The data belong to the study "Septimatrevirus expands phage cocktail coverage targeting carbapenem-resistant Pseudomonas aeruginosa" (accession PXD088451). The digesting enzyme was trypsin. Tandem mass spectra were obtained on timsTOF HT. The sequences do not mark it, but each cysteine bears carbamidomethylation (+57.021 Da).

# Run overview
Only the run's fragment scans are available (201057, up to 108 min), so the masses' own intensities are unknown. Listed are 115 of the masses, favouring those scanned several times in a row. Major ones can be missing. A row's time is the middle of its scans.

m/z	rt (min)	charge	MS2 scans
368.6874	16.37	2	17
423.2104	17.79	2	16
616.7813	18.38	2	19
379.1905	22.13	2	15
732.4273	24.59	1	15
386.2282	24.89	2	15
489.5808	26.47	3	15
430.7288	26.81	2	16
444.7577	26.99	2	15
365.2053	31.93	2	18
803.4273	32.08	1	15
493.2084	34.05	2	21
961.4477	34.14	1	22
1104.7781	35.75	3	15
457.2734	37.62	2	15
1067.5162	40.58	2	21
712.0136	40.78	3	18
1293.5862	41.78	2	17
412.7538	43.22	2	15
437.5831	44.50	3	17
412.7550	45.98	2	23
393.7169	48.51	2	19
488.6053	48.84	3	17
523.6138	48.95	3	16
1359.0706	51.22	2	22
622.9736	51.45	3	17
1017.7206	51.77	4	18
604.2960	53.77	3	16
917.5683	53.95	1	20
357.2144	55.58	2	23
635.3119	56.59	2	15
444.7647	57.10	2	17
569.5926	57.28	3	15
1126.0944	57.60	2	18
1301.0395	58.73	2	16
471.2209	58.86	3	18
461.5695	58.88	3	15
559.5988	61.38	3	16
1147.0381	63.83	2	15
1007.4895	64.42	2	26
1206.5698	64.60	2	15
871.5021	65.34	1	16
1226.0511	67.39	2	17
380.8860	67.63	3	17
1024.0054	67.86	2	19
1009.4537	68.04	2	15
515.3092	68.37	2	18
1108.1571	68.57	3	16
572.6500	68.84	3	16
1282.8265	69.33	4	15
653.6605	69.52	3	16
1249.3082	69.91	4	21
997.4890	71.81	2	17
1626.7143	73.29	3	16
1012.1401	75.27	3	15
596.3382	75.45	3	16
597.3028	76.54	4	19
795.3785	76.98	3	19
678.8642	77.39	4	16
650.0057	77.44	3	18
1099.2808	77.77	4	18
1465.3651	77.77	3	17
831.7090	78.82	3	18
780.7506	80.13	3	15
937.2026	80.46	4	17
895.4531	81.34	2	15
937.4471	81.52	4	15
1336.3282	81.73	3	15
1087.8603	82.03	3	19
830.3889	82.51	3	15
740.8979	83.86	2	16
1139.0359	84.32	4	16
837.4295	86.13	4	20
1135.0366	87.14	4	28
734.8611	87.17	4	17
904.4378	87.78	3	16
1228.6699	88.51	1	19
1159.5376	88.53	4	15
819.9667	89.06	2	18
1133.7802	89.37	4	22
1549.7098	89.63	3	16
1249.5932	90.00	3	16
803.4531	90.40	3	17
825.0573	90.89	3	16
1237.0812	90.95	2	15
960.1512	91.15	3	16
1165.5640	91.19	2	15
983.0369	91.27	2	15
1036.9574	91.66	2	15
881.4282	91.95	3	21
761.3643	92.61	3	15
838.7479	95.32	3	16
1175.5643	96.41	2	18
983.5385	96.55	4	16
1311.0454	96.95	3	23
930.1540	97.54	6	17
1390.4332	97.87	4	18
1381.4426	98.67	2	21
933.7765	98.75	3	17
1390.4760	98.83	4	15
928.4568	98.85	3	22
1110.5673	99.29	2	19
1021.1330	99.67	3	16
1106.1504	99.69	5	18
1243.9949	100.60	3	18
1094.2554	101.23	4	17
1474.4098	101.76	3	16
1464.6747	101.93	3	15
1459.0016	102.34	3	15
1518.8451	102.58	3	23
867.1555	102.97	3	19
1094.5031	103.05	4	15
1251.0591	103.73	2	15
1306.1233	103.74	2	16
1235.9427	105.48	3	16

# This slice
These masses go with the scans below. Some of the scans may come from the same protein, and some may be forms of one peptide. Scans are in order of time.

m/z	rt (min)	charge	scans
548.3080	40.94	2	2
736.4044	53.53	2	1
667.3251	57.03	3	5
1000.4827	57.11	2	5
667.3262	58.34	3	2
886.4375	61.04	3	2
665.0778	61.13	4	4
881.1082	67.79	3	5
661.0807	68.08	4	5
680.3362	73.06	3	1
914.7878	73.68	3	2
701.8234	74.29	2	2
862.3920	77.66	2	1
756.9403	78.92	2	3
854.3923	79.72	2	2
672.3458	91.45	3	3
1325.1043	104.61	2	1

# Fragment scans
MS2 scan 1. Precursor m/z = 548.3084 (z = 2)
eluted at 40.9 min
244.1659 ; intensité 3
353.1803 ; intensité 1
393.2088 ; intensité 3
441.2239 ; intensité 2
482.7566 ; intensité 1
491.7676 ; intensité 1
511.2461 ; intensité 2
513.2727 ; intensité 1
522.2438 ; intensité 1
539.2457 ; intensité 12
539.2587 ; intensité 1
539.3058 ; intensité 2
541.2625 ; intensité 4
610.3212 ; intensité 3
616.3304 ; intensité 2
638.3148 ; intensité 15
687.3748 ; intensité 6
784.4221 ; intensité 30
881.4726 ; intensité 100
Likeliest peptide: LTPPASGEVPK
P(correct): 99%
Peak identities: 244.1659 (y2+) | 616.3304 (y6+) | 687.3748 (y7+) | 784.4221 (y8+) | 881.4726 (y9+) | 491.7676 (y10++) | 482.7566 (y10-H2O++) | 539.3058 (precursor-H2O++) | 353.1803 (internal-PPAS) | 539.2457 (internal-PPASGE) | 541.2625 (internal-PASGEV)

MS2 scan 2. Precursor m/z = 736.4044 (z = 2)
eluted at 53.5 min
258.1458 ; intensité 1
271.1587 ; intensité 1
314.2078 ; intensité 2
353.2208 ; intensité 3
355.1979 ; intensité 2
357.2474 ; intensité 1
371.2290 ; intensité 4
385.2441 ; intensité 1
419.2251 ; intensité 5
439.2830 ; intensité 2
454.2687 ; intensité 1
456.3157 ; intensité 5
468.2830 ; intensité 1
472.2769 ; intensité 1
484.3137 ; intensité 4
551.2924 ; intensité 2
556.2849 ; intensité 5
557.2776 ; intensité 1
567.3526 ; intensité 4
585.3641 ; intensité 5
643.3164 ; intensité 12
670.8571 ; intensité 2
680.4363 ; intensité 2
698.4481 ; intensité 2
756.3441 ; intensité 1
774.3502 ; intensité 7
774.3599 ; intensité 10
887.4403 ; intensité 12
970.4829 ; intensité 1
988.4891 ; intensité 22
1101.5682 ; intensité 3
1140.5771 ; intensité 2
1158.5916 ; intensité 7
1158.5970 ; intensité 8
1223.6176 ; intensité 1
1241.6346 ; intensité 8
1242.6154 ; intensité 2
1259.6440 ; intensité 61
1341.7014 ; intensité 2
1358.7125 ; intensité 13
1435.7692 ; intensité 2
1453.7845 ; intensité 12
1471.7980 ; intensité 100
Likeliest peptide: IVTGLTLMSHGSQK
P(correct): 99%
Peak identities: 419.2251 (y4+) | 556.2849 (y5+) | 643.3164 (y6+) | 774.3599 (y7+) | 887.4403 (y8+) | 988.4891 (y9+) | 1101.5682 (y10+) | 551.2924 (y10++) | 1158.5916 (y11+) | 1259.6440 (y12+) | 1358.7125 (y13+) | 314.2078 (b3+) | 371.2290 (b4+) | 484.3137 (b5+) | 585.3641 (b6+) | 698.4481 (b7+) | 258.1458 (y2-NH3+) | 756.3441 (y7-H2O+) | 970.4829 (y9-H2O+) | 1140.5771 (y11-H2O+) | 1241.6346 (y12-H2O+) | 1242.6154 (y12-NH3+) | 670.8571 (y13-H2O++) | 353.2208 (b4-H2O+) | 567.3526 (b6-H2O+) | 680.4363 (b7-H2O+) | 456.3157 (a5+) | 1471.7980 (precursor+) | 385.2441 (internal-GLTL)

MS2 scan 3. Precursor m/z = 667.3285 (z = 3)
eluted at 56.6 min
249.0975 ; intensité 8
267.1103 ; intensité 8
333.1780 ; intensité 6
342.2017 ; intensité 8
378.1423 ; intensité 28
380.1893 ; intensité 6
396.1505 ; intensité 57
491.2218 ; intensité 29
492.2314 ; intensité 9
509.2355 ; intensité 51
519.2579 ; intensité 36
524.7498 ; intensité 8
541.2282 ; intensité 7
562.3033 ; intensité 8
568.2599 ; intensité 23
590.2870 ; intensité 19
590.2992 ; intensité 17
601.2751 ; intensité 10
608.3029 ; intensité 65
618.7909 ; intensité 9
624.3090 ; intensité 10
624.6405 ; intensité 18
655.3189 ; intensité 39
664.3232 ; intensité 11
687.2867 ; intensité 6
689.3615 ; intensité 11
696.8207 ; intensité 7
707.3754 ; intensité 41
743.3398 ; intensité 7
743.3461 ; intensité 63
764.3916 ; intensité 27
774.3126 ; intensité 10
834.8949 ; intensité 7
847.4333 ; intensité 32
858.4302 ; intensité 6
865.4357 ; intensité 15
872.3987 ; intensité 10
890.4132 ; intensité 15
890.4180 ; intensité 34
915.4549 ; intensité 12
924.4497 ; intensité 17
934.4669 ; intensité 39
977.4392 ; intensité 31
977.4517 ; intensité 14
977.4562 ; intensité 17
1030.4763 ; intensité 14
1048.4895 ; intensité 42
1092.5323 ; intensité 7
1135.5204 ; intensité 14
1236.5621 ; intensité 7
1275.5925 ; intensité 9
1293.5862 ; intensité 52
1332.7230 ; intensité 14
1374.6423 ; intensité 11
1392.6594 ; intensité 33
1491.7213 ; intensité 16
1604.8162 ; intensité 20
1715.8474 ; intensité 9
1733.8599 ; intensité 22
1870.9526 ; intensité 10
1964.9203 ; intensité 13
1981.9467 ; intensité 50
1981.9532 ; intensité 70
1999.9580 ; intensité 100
Likeliest peptide: EHELVVGTSASFSHWEGK
P(correct): 99%
Peak identities: 333.1780 (y3+) | 519.2579 (y4+) | 743.3461 (y6+) | 890.4132 (y7+) | 977.4517 (y8+) | 1048.4895 (y9+) | 524.7498 (y9++) | 1135.5204 (y10+) | 568.2599 (y10++) | 1236.5621 (y11+) | 618.7909 (y11++) | 1293.5862 (y12+) | 1392.6594 (y13+) | 696.8207 (y13++) | 1491.7213 (y14+) | 1604.8162 (y15+) | 1733.8599 (y16+) | 624.3090 (y17+++) | 267.1103 (b2+) | 396.1505 (b3+) | 509.2355 (b4+) | 608.3029 (b5+) | 707.3754 (b6+) | 764.3916 (b7+) | 865.4357 (b8+) | 872.3987 (y7-H2O+) | 1030.4763 (y9-H2O+) | 1275.5925 (y12-H2O+) | 1374.6423 (y13-H2O+) | 1715.8474 (y16-H2O+) | 858.4302 (y16-H2O++) | 249.0975 (b2-H2O+) | 378.1423 (b3-H2O+) | 491.2218 (b4-H2O+) | 590.2992 (b5-H2O+) | 689.3615 (b6-H2O+) | 847.4333 (b8-H2O+) | 934.4669 (b9-H2O+) | 1092.5323 (b11-H2O+) | 1999.9580 (precursor+) | 342.2017 (internal-ELV) | 624.6405 (y17+++ isotope)

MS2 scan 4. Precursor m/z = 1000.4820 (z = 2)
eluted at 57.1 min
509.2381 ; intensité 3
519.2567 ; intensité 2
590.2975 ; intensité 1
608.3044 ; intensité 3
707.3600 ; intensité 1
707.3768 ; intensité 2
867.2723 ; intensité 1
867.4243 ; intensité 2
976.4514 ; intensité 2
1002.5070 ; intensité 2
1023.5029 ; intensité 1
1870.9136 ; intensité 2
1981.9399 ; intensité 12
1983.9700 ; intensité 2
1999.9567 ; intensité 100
The same neutral mass as scan 3, in a different charge state and at about the same time. The peaks in common include scan 3's b4+, b5+, b6+ and y4+.
Likeliest peptide: EHELVVGTSASFSHWEGK
P(correct): 90%
Peak identities: 519.2567 (y4+) | 867.4243 (y16++) | 1870.9136 (y17+) | 509.2381 (b4+) | 608.3044 (b5+) | 707.3768 (b6+) | 1023.5029 (b10+) | 590.2975 (b5-H2O+) | 1999.9567 (precursor+)

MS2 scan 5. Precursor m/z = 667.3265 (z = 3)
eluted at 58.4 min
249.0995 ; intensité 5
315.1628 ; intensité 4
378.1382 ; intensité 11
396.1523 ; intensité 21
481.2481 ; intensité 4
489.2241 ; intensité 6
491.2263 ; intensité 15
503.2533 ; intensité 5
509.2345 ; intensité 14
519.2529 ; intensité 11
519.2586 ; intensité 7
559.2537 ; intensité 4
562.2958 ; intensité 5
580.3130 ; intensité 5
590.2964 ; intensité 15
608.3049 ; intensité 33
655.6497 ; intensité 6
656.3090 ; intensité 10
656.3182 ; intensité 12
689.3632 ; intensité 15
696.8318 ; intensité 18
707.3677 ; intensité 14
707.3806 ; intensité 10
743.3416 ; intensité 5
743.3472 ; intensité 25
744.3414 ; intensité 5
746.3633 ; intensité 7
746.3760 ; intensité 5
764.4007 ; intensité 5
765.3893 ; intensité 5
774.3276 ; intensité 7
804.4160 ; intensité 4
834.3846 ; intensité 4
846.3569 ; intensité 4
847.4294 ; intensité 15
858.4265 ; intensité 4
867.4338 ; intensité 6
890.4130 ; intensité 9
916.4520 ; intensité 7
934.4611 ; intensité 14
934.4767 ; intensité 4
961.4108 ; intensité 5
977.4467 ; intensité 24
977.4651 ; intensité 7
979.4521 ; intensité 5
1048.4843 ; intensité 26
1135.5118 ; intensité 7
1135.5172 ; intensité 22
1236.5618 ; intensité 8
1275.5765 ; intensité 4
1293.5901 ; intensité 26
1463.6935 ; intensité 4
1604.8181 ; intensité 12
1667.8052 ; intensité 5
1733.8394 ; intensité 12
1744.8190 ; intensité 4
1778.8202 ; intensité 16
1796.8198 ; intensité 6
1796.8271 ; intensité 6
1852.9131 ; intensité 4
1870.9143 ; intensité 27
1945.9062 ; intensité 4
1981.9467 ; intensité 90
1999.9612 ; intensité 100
Same precursor as scan 3, but 2 min later. Recurring here: that scan's y8+, y9+, y10+, y11+, y12+, y13++, y15+ and y16+.
Likeliest peptide: EHELVVGTSASFSHWEGK
P(correct): 99%
Peak identities: 519.2586 (y4+) | 656.3182 (y5+) | 743.3472 (y6+) | 890.4130 (y7+) | 977.4467 (y8+) | 489.2241 (y8++) | 1048.4843 (y9+) | 1135.5172 (y10+) | 1236.5618 (y11+) | 1293.5901 (y12+) | 696.8318 (y13++) | 746.3633 (y14++) | 1604.8181 (y15+) | 1733.8394 (y16+) | 867.4338 (y16++) | 1870.9143 (y17+) | 396.1523 (b3+) | 509.2345 (b4+) | 608.3049 (b5+) | 707.3677 (b6+) | 764.4007 (b7+) | 1667.8052 (b15+) | 834.3846 (b15++) | 1796.8271 (b16+) | 315.1628 (y3-H2O+) | 559.2537 (y10-H2O++) | 1275.5765 (y12-H2O+) | 858.4265 (y16-H2O++) | 1852.9131 (y17-H2O+) | 249.0995 (b2-H2O+) | 378.1382 (b3-H2O+) | 491.2263 (b4-H2O+) | 590.2964 (b5-H2O+) | 689.3632 (b6-H2O+) | 746.3760 (b7-H2O+) | 847.4294 (b8-H2O+) | 934.4611 (b9-H2O+) | 503.2533 (b10-H2O++) | 1463.6935 (b14-H2O+) | 1778.8202 (b16-H2O+) | 580.3130 (a5+) | 1999.9612 (precursor+)

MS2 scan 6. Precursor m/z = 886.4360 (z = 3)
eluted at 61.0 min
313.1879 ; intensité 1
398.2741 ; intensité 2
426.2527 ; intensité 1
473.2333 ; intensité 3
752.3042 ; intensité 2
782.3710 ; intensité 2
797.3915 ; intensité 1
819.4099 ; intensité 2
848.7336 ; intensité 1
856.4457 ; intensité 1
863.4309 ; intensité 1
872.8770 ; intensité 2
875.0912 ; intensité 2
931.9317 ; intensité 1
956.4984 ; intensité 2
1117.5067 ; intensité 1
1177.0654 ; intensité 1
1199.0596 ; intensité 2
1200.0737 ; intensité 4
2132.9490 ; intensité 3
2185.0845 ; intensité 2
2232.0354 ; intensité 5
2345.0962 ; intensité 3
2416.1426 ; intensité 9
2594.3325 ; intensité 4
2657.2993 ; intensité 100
Likeliest peptide: LQAIVDSAEKDGVHFDQM[Oxidation]IAPDNK
P(correct): 90%
Peak identities: 473.2333 (y4+) | 2132.9490 (y19+) | 2232.0354 (y20+) | 2345.0962 (y21+) | 782.3710 (y21+++) | 2416.1426 (y22+) | 848.7336 (y23+++) | 313.1879 (b3+) | 863.4309 (b16++) | 2185.0845 (b20+) | 1199.0596 (b22++) | 1200.0737 (y22-NH3++) | 797.3915 (b15-NH3++) | 2657.2993 (precursor+)

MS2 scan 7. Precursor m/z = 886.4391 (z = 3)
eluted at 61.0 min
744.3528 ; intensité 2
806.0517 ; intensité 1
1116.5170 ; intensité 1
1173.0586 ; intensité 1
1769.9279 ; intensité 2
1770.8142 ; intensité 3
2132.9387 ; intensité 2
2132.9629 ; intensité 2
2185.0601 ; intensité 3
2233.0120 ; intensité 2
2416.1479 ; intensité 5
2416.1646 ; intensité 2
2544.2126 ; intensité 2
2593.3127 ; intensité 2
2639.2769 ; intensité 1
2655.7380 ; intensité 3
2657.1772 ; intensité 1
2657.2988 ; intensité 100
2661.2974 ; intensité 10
Same precursor as scan 6 and at about the same time. The peaks in common include scan 6's b20+, y19+ and y22+.
Likeliest peptide: LQAIVDSAEKDGVHFDQM[Oxidation]IAPDNK
P(correct): 90%
Peak identities: 744.3528 (y13++) | 2132.9629 (y19+) | 1116.5170 (y20++) | 1173.0586 (y21++) | 2416.1479 (y22+) | 806.0517 (y22+++) | 2544.2126 (y23+) | 2185.0601 (b20+) | 2657.2988 (precursor+)

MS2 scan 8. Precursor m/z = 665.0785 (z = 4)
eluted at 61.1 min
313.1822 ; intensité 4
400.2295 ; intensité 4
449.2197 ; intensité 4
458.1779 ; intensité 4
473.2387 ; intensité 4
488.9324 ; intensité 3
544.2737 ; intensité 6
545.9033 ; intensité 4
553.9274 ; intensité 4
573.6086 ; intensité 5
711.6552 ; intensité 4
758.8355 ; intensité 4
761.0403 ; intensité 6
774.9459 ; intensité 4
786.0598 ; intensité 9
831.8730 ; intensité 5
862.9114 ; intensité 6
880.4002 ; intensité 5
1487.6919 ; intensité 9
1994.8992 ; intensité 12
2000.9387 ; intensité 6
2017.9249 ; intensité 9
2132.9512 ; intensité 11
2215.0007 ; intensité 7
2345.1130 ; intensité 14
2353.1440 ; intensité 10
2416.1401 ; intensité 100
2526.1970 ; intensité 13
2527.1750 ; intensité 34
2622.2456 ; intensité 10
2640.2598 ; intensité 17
Same neutral mass as scan 6, in a different charge state and at about the same time. Recurring here: scan 6's y4+, y19+, y21+ and y22+.
Likeliest peptide: LQAIVDSAEKDGVHFDQM[Oxidation]IAPDNK
P(correct): 90%
Peak identities: 473.2387 (y4+) | 544.2737 (y5+) | 1487.6919 (y13+) | 2017.9249 (y18+) | 2132.9512 (y19+) | 711.6552 (y19+++) | 2345.1130 (y21+) | 2416.1401 (y22+) | 2000.9387 (b18+) | 2215.0007 (y20-NH3+) | 2526.1970 (y23-H2O+) | 2527.1750 (y23-NH3+)

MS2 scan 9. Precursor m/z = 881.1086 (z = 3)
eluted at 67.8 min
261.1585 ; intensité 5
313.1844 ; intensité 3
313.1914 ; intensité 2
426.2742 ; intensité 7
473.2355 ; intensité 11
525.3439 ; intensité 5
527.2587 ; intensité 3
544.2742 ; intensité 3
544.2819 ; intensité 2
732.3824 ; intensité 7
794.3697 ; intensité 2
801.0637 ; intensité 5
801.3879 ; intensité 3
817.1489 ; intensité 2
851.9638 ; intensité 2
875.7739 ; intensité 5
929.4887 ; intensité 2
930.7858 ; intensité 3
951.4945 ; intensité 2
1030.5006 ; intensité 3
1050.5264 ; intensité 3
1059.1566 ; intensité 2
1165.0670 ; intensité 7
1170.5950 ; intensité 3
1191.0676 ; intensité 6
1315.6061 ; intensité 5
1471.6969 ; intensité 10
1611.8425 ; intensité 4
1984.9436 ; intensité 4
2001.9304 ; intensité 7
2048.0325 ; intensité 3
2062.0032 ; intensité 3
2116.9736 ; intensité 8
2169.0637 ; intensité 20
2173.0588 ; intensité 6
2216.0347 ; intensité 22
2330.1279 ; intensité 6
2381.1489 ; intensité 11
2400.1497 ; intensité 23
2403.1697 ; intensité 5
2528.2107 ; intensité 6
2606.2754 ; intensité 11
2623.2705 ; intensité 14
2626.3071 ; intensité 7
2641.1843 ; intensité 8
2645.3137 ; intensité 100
Compared with scan 8, the neutral mass is about 15.98 Da lighter. Shared peaks include scan 8's y4+ and y5+. Moved by the same mass: scan 8's b18+ to 1984.9436, y13+ to 1471.6969, y18+ to 2001.9304, y19+ to 2116.9736, y22+ to 2400.1497.
Likeliest peptide: LQAIVDSAEKDGVHFDQMIAPDNK
P(correct): 99%
Peak identities: 261.1585 (y2+) | 473.2355 (y4+) | 544.2742 (y5+) | 1315.6061 (y11+) | 1471.6969 (y13+) | 2001.9304 (y18+) | 2116.9736 (y19+) | 2216.0347 (y20+) | 1165.0670 (y21++) | 2400.1497 (y22+) | 2528.2107 (y23+) | 313.1844 (b3+) | 426.2742 (b4+) | 525.3439 (b5+) | 1170.5950 (b11+) | 732.3824 (b14++) | 1984.9436 (b18+) | 2169.0637 (b20+) | 2381.1489 (b22+) | 1191.0676 (b22++)

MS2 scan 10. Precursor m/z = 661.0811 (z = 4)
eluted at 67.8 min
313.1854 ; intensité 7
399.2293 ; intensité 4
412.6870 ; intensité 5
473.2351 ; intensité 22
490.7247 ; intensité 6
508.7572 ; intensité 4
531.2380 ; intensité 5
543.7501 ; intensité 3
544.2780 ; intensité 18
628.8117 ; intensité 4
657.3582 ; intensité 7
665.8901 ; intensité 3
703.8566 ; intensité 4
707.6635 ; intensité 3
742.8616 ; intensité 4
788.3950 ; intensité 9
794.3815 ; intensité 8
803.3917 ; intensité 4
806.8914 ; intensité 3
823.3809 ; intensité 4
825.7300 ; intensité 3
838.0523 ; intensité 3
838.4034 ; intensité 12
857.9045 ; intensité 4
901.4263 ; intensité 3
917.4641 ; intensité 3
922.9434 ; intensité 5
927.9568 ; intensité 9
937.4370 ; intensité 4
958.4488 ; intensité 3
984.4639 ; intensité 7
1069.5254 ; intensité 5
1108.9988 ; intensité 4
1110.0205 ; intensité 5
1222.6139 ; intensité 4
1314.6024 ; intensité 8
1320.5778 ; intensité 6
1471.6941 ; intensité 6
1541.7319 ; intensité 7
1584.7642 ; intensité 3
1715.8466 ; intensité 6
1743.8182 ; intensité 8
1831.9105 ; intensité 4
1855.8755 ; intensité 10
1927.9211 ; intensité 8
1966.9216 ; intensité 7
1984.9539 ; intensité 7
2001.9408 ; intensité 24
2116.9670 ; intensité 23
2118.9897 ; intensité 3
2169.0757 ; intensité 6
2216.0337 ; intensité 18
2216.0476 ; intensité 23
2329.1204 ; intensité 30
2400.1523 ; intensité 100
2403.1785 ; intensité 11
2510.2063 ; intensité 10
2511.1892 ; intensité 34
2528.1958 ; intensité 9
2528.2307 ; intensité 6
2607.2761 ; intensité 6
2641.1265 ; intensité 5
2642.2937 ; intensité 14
The same neutral mass as scan 9, in a different charge state and at about the same time. Shared peaks include that scan's y4+, y5+, y13+, y18+, y19+, y20+, y22+ and y23+.
Likeliest peptide: LQAIVDSAEKDGVHFDQMIAPDNK
P(correct): 99%
Peak identities: 473.2351 (y4+) | 544.2780 (y5+) | 657.3582 (y6+) | 788.3950 (y7+) | 1471.6941 (y13+) | 857.9045 (y15++) | 2001.9408 (y18+) | 2116.9670 (y19+) | 2216.0337 (y20+) | 2329.1204 (y21+) | 2400.1523 (y22+) | 2528.1958 (y23+) | 313.1854 (b3+) | 1984.9539 (b18+) | 2169.0757 (b20+) | 794.3815 (b22+++) | 2510.2063 (y23-H2O+) | 2511.1892 (y23-NH3+) | 1966.9216 (b18-H2O+) | 984.4639 (b18-NH3++)

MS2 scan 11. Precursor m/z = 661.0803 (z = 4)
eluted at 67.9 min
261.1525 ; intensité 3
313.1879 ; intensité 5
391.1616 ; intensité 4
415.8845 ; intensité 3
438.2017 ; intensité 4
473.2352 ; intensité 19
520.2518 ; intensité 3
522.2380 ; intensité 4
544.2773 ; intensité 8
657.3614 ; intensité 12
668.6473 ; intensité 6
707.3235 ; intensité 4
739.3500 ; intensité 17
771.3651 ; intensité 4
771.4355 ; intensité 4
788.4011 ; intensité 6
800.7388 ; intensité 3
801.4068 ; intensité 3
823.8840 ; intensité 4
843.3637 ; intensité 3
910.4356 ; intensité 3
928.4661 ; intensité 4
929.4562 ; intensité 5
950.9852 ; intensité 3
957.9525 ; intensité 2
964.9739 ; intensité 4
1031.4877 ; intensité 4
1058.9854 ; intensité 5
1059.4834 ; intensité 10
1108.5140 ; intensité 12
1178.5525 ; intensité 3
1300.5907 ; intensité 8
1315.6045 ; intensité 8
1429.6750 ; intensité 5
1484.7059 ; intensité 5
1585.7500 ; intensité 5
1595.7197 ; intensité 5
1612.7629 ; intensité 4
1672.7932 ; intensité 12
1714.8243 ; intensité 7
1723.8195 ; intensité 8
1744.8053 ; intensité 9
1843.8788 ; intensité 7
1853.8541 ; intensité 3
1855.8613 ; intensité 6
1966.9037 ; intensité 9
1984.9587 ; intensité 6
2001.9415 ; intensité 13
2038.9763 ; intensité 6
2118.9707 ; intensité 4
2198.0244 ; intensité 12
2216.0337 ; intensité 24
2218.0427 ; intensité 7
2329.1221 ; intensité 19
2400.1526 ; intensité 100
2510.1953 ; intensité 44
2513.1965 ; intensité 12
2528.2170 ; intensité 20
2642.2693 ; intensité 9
Same precursor as scan 10 and at about the same time. Shared peaks include that scan's y5+, y6+, y7+, y18+, y20+, y21+, y22+ and y23+.
Likeliest peptide: LQAIVDSAEKDGVHFDQMIAPDNK
P(correct): 99%
Peak identities: 261.1525 (y2+) | 473.2352 (y4+) | 544.2773 (y5+) | 657.3614 (y6+) | 788.4011 (y7+) | 1031.4877 (y9+) | 1178.5525 (y10+) | 1315.6045 (y11+) | 1714.8243 (y15+) | 1843.8788 (y16+) | 957.9525 (y17++) | 2001.9415 (y18+) | 1058.9854 (y19++) | 2216.0337 (y20+) | 1108.5140 (y20++) | 739.3500 (y20+++) | 2329.1221 (y21+) | 2400.1526 (y22+) | 2528.2170 (y23+) | 313.1879 (b3+) | 1984.9587 (b18+) | 771.3651 (y7-NH3+) | 2198.0244 (y20-H2O+) | 2510.1953 (y23-H2O+) | 391.1616 (internal-FDQ) | 1059.4834 (y19++ isotope)

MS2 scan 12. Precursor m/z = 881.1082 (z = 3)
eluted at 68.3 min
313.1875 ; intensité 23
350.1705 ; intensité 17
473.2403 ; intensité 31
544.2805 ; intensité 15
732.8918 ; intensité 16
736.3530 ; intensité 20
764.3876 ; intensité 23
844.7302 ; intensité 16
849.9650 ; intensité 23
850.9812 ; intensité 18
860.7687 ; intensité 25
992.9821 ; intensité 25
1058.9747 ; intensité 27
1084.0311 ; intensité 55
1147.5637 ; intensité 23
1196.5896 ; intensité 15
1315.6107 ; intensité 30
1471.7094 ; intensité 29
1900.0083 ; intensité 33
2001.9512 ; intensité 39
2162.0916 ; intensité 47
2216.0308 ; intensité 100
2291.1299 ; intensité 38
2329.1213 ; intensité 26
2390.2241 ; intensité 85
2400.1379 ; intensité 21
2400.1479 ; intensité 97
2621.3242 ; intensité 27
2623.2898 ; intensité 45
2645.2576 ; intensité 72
Same precursor as scan 9 and at about the same time. Recurring here: scan 9's b3+, y4+, y5+, y11+, y13+, y18+, y20+ and y22+.
Likeliest peptide: LQAIVDSAEKDGVHFDQMIAPDNK
P(correct): 90%
Peak identities: 473.2403 (y4+) | 544.2805 (y5+) | 1315.6107 (y11+) | 1471.7094 (y13+) | 736.3530 (y13++) | 2001.9512 (y18+) | 1058.9747 (y19++) | 2216.0308 (y20+) | 2329.1213 (y21+) | 2400.1479 (y22+) | 313.1875 (b3+) | 992.9821 (b18++)

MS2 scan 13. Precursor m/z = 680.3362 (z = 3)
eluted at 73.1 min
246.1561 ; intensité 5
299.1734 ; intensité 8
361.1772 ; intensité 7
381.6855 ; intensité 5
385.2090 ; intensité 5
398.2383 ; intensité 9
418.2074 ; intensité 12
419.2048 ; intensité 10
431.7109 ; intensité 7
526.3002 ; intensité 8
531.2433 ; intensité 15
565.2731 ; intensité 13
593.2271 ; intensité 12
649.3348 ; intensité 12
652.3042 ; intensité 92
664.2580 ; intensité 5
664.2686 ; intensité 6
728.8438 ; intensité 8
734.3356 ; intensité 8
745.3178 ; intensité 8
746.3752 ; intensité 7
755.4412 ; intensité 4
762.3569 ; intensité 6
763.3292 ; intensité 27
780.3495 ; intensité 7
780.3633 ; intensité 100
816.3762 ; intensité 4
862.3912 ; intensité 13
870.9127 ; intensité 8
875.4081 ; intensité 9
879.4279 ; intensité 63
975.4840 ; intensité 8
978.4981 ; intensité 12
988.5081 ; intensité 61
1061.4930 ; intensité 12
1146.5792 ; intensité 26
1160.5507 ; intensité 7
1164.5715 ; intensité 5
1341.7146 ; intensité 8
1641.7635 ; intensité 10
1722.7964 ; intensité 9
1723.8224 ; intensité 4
Likeliest peptide: GQLVGAGYEDAVVQSFGDAR
P(correct): 99%
Peak identities: 246.1561 (y2+) | 361.1772 (y3+) | 418.2074 (y4+) | 565.2731 (y5+) | 652.3042 (y6+) | 780.3633 (y7+) | 879.4279 (y8+) | 978.4981 (y9+) | 1164.5715 (y11+) | 728.8438 (y13++) | 1641.7635 (y16+) | 870.9127 (y17++) | 299.1734 (b3+) | 398.2383 (b4+) | 526.3002 (b6+) | 746.3752 (b8+) | 1061.4930 (b11+) | 1160.5507 (b12+) | 762.3569 (y7-H2O+) | 763.3292 (y7-NH3+) | 381.6855 (y7-H2O++) | 862.3912 (y8-NH3+) | 431.7109 (y8-NH3++) | 1722.7964 (y17-H2O+) | 1723.8224 (y17-NH3+) | 385.2090 (internal-DAVV)

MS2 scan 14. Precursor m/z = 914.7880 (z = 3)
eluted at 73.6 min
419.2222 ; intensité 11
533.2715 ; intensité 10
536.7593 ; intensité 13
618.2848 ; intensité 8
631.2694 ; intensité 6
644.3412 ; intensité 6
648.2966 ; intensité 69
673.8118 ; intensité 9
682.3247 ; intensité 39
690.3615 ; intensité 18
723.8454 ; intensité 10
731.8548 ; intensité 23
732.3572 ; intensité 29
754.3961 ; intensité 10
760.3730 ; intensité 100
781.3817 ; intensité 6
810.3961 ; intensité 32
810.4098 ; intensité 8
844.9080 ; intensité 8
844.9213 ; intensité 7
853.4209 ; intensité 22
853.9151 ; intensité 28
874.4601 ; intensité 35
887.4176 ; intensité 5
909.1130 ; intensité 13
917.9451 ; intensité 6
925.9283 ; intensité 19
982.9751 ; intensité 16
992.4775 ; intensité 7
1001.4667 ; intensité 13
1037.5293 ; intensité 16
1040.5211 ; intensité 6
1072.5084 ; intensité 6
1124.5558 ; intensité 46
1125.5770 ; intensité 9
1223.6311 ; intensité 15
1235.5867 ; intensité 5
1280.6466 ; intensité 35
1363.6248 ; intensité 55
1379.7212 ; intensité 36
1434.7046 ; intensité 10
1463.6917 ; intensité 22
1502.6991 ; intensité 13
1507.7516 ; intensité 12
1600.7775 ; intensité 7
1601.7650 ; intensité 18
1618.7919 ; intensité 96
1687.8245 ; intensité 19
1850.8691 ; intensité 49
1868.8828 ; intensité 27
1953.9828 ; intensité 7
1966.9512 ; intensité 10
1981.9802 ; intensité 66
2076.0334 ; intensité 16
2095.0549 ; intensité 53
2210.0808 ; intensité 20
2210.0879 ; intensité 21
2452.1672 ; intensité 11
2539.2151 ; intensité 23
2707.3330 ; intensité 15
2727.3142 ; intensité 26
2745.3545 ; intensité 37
Likeliest peptide: KIECINENAYQVGVSYLIDNQSGK
P(correct): 99%
Peak identities: 419.2222 (y4+) | 533.2715 (y5+) | 648.2966 (y6+) | 874.4601 (y8+) | 1037.5293 (y9+) | 1124.5558 (y10+) | 1223.6311 (y11+) | 1280.6466 (y12+) | 1379.7212 (y13+) | 690.3615 (y13++) | 1507.7516 (y14+) | 754.3961 (y14++) | 644.3412 (b5+) | 887.4176 (b7+) | 1001.4667 (b8+) | 1072.5084 (b9+) | 536.7593 (b9++) | 1235.5867 (b10+) | 618.2848 (b10++) | 1363.6248 (b11+) | 682.3247 (b11++) | 731.8548 (b12++) | 760.3730 (b13++) | 1618.7919 (b14+) | 853.4209 (b15++) | 1868.8828 (b16+) | 1981.9802 (b17+) | 2095.0549 (b18+) | 2210.0808 (b19+) | 2452.1672 (b21+) | 2539.2151 (b22+) | 631.2694 (y6-NH3+) | 1966.9512 (y18-H2O+) | 673.8118 (b11-NH3++) | 1502.6991 (b13-NH3+) | 1600.7775 (b14-H2O+) | 1601.7650 (b14-NH3+) | 1687.8245 (b15-H2O+) | 844.9080 (b15-NH3++) | 1850.8691 (b16-H2O+) | 925.9283 (b16-H2O++) | 982.9751 (b17-NH3++) | 1953.9828 (a17+) | 909.1130 (precursor-NH3+++) | 732.3572 (b12++ isotope) | 853.9151 (b15++ isotope)

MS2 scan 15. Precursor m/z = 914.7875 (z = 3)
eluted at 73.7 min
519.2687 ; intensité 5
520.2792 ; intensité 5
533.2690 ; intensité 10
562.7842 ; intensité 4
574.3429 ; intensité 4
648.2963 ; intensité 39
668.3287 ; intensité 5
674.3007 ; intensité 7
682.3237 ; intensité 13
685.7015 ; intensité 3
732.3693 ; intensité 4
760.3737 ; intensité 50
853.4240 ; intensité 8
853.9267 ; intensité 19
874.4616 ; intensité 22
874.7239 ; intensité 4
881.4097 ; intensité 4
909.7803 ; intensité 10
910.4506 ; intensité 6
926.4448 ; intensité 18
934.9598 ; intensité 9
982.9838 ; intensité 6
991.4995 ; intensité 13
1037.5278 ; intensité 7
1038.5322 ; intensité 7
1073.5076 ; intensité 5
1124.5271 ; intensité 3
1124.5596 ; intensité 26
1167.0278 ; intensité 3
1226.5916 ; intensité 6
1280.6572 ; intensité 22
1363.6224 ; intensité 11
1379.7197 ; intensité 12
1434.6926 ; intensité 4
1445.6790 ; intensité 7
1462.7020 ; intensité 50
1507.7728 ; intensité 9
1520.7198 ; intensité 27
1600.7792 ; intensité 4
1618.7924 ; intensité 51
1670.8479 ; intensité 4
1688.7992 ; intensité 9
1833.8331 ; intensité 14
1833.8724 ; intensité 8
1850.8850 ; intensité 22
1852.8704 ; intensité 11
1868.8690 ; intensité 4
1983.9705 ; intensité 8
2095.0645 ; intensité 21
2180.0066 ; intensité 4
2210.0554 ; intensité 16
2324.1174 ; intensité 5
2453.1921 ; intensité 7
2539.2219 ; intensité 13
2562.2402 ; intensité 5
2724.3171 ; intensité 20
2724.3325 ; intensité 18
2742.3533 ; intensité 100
Same precursor as scan 14 and at about the same time. Shared peaks include scan 14's y5+, y6+, y8+, y9+, y10+, y12+, y13+ and y14+.
Likeliest peptide: KIECINENAYQVGVSYLIDNQSGK
P(correct): 99%
Peak identities: 533.2690 (y5+) | 648.2963 (y6+) | 874.4616 (y8+) | 1037.5278 (y9+) | 519.2687 (y9++) | 1124.5596 (y10+) | 562.7842 (y10++) | 1280.6572 (y12+) | 1379.7197 (y13+) | 1507.7728 (y14+) | 1670.8479 (y15+) | 1363.6224 (b11+) | 682.3237 (b11++) | 1462.7020 (b12+) | 760.3737 (b13++) | 1618.7924 (b14+) | 853.4240 (b15++) | 1868.8690 (b16+) | 934.9598 (b16++) | 991.4995 (b17++) | 2095.0645 (b18+) | 2210.0554 (b19+) | 2324.1174 (b20+) | 1226.5916 (b21++) | 2539.2219 (b22+) | 1445.6790 (b12-NH3+) | 1600.7792 (b14-H2O+) | 1688.7992 (b15-NH3+) | 1850.8850 (b16-H2O+) | 926.4448 (b16-NH3++) | 982.9838 (b17-NH3++) | 2742.3533 (precursor+) | 1038.5322 (y9+ isotope)

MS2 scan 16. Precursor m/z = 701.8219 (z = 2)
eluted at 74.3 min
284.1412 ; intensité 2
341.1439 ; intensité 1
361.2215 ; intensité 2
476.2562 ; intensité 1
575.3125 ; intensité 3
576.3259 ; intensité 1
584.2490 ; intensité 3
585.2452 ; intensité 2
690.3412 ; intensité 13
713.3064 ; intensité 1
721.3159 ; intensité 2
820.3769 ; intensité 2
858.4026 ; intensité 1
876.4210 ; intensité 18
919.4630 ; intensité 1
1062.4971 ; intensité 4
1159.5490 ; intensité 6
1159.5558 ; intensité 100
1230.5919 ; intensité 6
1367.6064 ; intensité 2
Likeliest peptide: DGAPWWDVDVSR
P(correct): 99%
Peak identities: 361.2215 (y3+) | 575.3125 (y5+) | 690.3412 (y6+) | 876.4210 (y7+) | 1062.4971 (y8+) | 1159.5558 (y9+) | 1230.5919 (y10+) | 341.1439 (b4+) | 713.3064 (b6+) | 858.4026 (y7-H2O+) | 284.1412 (internal-PW) | 585.2452 (internal-PWWD)

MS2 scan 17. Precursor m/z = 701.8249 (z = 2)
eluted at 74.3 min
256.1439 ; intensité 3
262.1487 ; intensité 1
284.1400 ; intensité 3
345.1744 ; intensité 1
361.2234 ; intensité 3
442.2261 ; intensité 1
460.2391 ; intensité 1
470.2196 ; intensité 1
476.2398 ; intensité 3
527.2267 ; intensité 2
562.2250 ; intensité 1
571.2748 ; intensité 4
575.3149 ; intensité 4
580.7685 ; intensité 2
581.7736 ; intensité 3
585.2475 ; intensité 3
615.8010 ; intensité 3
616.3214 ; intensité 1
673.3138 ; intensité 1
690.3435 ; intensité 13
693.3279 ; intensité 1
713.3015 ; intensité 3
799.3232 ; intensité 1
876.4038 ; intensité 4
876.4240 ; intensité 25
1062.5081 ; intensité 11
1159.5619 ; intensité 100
Same precursor as scan 16 and at about the same time. Recurring here: scan 16's b6+, y3+, y5+, y6+, y7+, y8+ and y9+.
Likeliest peptide: DGAPWWDVDVSR
P(correct): 99%
Peak identities: 262.1487 (y2+) | 361.2234 (y3+) | 476.2398 (y4+) | 575.3149 (y5+) | 690.3435 (y6+) | 876.4240 (y7+) | 1062.5081 (y8+) | 1159.5619 (y9+) | 615.8010 (y10++) | 527.2267 (b5+) | 713.3015 (b6+) | 673.3138 (y6-NH3+) | 571.2748 (y9-H2O++) | 256.1439 (internal-PW-CO) | 284.1400 (internal-PW) | 470.2196 (internal-PWW) | 585.2475 (internal-PWWD)

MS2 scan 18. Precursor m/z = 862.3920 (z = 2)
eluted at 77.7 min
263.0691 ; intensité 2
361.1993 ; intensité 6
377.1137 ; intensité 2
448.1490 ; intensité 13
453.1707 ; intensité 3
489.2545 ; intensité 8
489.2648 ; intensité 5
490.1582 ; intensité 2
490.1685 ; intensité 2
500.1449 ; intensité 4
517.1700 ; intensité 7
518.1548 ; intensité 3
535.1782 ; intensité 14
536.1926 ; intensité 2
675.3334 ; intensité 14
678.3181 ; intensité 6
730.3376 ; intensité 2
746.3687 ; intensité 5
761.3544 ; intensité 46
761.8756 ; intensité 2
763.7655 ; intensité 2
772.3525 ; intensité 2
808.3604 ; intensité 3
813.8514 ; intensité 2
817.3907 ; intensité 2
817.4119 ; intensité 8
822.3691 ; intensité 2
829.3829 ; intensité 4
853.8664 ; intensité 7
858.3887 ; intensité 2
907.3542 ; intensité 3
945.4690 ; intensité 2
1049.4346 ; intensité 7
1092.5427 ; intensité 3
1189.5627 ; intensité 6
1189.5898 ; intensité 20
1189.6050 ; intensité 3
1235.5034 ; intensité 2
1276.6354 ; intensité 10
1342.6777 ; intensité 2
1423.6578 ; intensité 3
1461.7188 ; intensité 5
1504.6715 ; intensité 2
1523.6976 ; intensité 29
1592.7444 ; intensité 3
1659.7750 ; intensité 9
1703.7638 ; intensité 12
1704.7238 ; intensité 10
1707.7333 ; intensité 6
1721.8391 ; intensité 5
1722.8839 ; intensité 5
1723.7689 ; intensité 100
Likeliest peptide: M[Oxidation]DNASPFQAAWQWR
P(correct): 99%
Peak identities: 361.1993 (y2+) | 489.2545 (y3+) | 675.3334 (y4+) | 746.3687 (y5+) | 817.4119 (y6+) | 945.4690 (y7+) | 1092.5427 (y8+) | 1189.5898 (y9+) | 1276.6354 (y10+) | 1461.7188 (y12+) | 263.0691 (b2+) | 377.1137 (b3+) | 448.1490 (b4+) | 535.1782 (b5+) | 907.3542 (b8+) | 1049.4346 (b10+) | 1235.5034 (b11+) | 517.1700 (b5-H2O+) | 518.1548 (b5-NH3+) | 853.8664 (precursor-NH3++) | 1723.7689 (precursor+)

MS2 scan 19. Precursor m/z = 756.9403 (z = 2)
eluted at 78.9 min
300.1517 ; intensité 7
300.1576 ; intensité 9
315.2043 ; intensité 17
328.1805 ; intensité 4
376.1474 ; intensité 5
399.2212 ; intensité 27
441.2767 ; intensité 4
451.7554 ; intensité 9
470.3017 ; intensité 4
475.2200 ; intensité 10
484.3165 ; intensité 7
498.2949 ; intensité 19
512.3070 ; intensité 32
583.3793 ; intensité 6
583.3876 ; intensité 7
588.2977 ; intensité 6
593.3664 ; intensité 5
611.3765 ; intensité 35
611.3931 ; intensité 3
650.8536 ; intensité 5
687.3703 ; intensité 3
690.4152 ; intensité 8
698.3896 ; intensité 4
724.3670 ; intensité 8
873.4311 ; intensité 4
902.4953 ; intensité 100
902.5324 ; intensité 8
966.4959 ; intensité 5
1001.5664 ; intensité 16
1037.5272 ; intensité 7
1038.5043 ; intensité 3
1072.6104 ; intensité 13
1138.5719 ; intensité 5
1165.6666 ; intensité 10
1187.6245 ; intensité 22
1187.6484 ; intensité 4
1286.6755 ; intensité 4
Likeliest peptide: LVIDAVPDYVIPAK
P(correct): 99%
Peak identities: 315.2043 (y3+) | 690.4152 (y6+) | 902.4953 (y8+) | 451.7554 (y8++) | 1001.5664 (y9+) | 1072.6104 (y10+) | 1187.6245 (y11+) | 650.8536 (y12++) | 441.2767 (b4+) | 512.3070 (b5+) | 611.3765 (b6+) | 593.3664 (b6-H2O+) | 484.3165 (a5+) | 583.3793 (a6+) | 300.1576 (internal-IDA) | 376.1474 (internal-PDY) | 399.2212 (internal-VIDA) | 475.2200 (internal-VPDY)

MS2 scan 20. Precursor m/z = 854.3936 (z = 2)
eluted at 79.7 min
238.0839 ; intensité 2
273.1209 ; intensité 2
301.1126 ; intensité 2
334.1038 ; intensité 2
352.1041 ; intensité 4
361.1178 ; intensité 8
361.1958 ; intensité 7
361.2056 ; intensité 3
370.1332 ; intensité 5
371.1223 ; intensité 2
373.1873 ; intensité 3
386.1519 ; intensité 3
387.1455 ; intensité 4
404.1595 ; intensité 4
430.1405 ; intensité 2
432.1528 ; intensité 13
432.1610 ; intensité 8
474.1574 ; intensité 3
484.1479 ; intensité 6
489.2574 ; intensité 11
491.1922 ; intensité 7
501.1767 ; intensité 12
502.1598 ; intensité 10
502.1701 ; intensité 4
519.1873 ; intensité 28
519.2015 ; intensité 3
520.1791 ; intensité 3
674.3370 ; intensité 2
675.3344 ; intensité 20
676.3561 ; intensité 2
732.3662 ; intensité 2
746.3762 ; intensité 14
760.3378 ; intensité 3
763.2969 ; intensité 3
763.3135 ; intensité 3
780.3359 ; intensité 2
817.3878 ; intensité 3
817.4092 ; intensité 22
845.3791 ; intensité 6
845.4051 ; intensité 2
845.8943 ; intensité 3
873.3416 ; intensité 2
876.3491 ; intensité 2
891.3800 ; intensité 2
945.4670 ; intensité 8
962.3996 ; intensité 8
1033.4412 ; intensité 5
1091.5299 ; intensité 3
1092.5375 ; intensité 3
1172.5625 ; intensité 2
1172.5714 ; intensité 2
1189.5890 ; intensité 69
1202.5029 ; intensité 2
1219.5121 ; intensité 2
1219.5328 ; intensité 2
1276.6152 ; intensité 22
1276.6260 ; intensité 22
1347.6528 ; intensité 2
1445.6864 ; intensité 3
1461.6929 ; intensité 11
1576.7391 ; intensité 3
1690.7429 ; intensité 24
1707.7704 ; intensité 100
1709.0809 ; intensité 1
Against scan 18, this peptide measures about 16.00 Da lighter. The peaks in common include that scan's y4+, y5+, y6+, y7+, y8+, y9+, y10+ and y12+. Shifted by that mass: that scan's b3+ to 361.1178, b4+ to 432.1528, b5+ to 519.1873, b10+ to 1033.4412, b11+ to 1219.5121.
Likeliest peptide: MDNASPFQAAWQWR
P(correct): 99%
Peak identities: 361.1958 (y2+) | 489.2574 (y3+) | 675.3344 (y4+) | 746.3762 (y5+) | 817.4092 (y6+) | 945.4670 (y7+) | 1092.5375 (y8+) | 1189.5890 (y9+) | 1276.6260 (y10+) | 1347.6528 (y11+) | 674.3370 (y11++) | 1461.6929 (y12+) | 1576.7391 (y13+) | 361.1178 (b3+) | 432.1528 (b4+) | 519.1873 (b5+) | 763.3135 (b7+) | 891.3800 (b8+) | 962.3996 (b9+) | 1033.4412 (b10+) | 1219.5121 (b11+) | 1172.5625 (y9-NH3+) | 501.1767 (b5-H2O+) | 502.1598 (b5-NH3+) | 873.3416 (b8-H2O+) | 1202.5029 (b11-NH3+) | 404.1595 (a4+) | 491.1922 (a5+) | 845.3791 (precursor-H2O++) | 1707.7704 (precursor+) | 273.1209 (internal-NAS) | 301.1126 (internal-DNA) | 373.1873 (internal-PFQ)

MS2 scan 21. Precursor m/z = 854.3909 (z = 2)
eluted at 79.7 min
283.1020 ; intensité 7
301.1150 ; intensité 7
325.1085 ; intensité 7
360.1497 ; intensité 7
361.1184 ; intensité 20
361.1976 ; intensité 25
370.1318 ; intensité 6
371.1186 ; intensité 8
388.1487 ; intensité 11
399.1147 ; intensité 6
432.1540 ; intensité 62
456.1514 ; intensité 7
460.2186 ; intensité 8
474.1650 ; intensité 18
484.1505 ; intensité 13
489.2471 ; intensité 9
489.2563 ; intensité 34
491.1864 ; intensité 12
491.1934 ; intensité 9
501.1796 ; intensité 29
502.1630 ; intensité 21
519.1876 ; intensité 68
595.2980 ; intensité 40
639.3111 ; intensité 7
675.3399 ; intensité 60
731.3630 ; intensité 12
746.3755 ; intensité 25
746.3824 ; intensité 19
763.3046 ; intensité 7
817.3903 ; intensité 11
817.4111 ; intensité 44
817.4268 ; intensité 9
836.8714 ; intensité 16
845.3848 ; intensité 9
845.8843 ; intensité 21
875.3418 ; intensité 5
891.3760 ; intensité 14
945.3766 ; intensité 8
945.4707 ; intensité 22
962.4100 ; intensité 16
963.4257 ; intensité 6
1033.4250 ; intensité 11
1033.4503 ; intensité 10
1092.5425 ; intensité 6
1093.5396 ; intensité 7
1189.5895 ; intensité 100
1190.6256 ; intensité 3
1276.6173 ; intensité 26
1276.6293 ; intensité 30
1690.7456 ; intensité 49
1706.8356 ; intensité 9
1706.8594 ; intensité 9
The same precursor as scan 20 and at about the same time. Recurring here: scan 20's y3+, y4+, y5+, y6+, y7+, y8+, y9+ and y10+.
Likeliest peptide: MDNASPFQAAWQWR
P(correct): 99%
Peak identities: 361.1976 (y2+) | 489.2563 (y3+) | 675.3399 (y4+) | 746.3755 (y5+) | 817.4111 (y6+) | 945.4707 (y7+) | 1092.5425 (y8+) | 1189.5895 (y9+) | 595.2980 (y9++) | 1276.6173 (y10+) | 731.3630 (y12++) | 361.1184 (b3+) | 432.1540 (b4+) | 519.1876 (b5+) | 763.3046 (b7+) | 891.3760 (b8+) | 962.4100 (b9+) | 1033.4503 (b10+) | 501.1796 (b5-H2O+) | 502.1630 (b5-NH3+) | 945.3766 (b9-NH3+) | 491.1934 (a5+) | 845.3848 (precursor-H2O++) | 845.8843 (precursor-NH3++) | 301.1150 (internal-DNA) | 388.1487 (internal-DNAS) | 460.2186 (internal-SPFQ) | 1093.5396 (y8+ isotope)

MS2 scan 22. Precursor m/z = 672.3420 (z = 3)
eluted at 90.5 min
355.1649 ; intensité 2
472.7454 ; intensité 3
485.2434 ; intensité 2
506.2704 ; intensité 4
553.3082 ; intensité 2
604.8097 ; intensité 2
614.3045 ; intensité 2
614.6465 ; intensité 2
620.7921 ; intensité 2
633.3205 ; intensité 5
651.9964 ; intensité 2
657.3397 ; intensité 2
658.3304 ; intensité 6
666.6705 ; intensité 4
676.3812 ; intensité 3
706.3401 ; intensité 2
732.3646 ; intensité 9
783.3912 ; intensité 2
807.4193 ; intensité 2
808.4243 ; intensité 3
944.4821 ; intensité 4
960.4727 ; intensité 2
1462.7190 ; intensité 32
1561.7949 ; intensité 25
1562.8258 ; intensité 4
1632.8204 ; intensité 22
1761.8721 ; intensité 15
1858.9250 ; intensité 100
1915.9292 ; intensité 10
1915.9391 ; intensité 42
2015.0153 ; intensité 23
Likeliest peptide: VGPEAVFELEHMGLPFSR
P(correct): 99%
Peak identities: 506.2704 (y4+) | 676.3812 (y6+) | 807.4193 (y7+) | 944.4821 (y8+) | 472.7454 (y8++) | 658.3304 (y11++) | 1462.7190 (y12+) | 1561.7949 (y13+) | 1632.8204 (y14+) | 1761.8721 (y15+) | 1858.9250 (y16+) | 1915.9391 (y17+) | 553.3082 (b6+) | 604.8097 (b11++) | 666.6705 (precursor-NH3+++) | 2015.0153 (precursor+) | 355.1649 (internal-GPEA)

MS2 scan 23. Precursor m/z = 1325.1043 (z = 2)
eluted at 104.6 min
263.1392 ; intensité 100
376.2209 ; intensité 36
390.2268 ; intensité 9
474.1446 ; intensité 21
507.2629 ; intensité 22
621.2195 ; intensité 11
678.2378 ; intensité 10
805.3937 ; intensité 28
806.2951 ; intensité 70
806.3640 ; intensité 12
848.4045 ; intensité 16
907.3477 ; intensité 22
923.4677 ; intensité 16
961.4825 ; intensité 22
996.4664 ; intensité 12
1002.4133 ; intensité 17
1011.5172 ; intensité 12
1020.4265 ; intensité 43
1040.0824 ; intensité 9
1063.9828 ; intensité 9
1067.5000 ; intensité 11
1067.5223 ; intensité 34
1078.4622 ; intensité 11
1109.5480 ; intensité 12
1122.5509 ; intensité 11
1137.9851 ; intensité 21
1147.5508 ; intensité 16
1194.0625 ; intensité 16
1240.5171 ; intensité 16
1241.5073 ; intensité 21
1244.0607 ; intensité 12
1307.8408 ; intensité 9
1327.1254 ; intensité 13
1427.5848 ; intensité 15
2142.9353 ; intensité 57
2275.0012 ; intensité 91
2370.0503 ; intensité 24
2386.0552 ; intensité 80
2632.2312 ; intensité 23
Likeliest peptide: NDEDFGQTLGYWGVGSGPYVMLPF
P(correct): 99%
Peak identities: 263.1392 (y2+) | 376.2209 (y3+) | 507.2629 (y4+) | 923.4677 (y8+) | 1067.5223 (y10+) | 474.1446 (b4+) | 621.2195 (b5+) | 678.2378 (b6+) | 806.2951 (b7+) | 907.3477 (b8+) | 1020.4265 (b9+) | 1240.5171 (b11+) | 2142.9353 (b20+) | 1002.4133 (b9-H2O+) | 2370.0503 (b22-NH3+)

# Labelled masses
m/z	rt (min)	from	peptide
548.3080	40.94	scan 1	LTPPASGEVPK
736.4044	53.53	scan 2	IVTGLTLMSHGSQK
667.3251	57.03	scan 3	EHELVVGTSASFSHWEGK
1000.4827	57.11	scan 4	EHELVVGTSASFSHWEGK
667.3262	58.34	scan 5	EHELVVGTSASFSHWEGK
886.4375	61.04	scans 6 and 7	LQAIVDSAEKDGVHFDQM[Oxidation]IAPDNK
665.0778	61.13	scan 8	LQAIVDSAEKDGVHFDQM[Oxidation]IAPDNK
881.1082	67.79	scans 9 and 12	LQAIVDSAEKDGVHFDQMIAPDNK
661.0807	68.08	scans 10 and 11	LQAIVDSAEKDGVHFDQMIAPDNK
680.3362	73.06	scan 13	GQLVGAGYEDAVVQSFGDAR
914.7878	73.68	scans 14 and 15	KIECINENAYQVGVSYLIDNQSGK
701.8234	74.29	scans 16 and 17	DGAPWWDVDVSR
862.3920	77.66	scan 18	M[Oxidation]DNASPFQAAWQWR
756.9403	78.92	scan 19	LVIDAVPDYVIPAK
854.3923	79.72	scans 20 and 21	MDNASPFQAAWQWR
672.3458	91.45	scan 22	VGPEAVFELEHMGLPFSR
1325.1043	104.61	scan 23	NDEDFGQTLGYWGVGSGPYVMLPF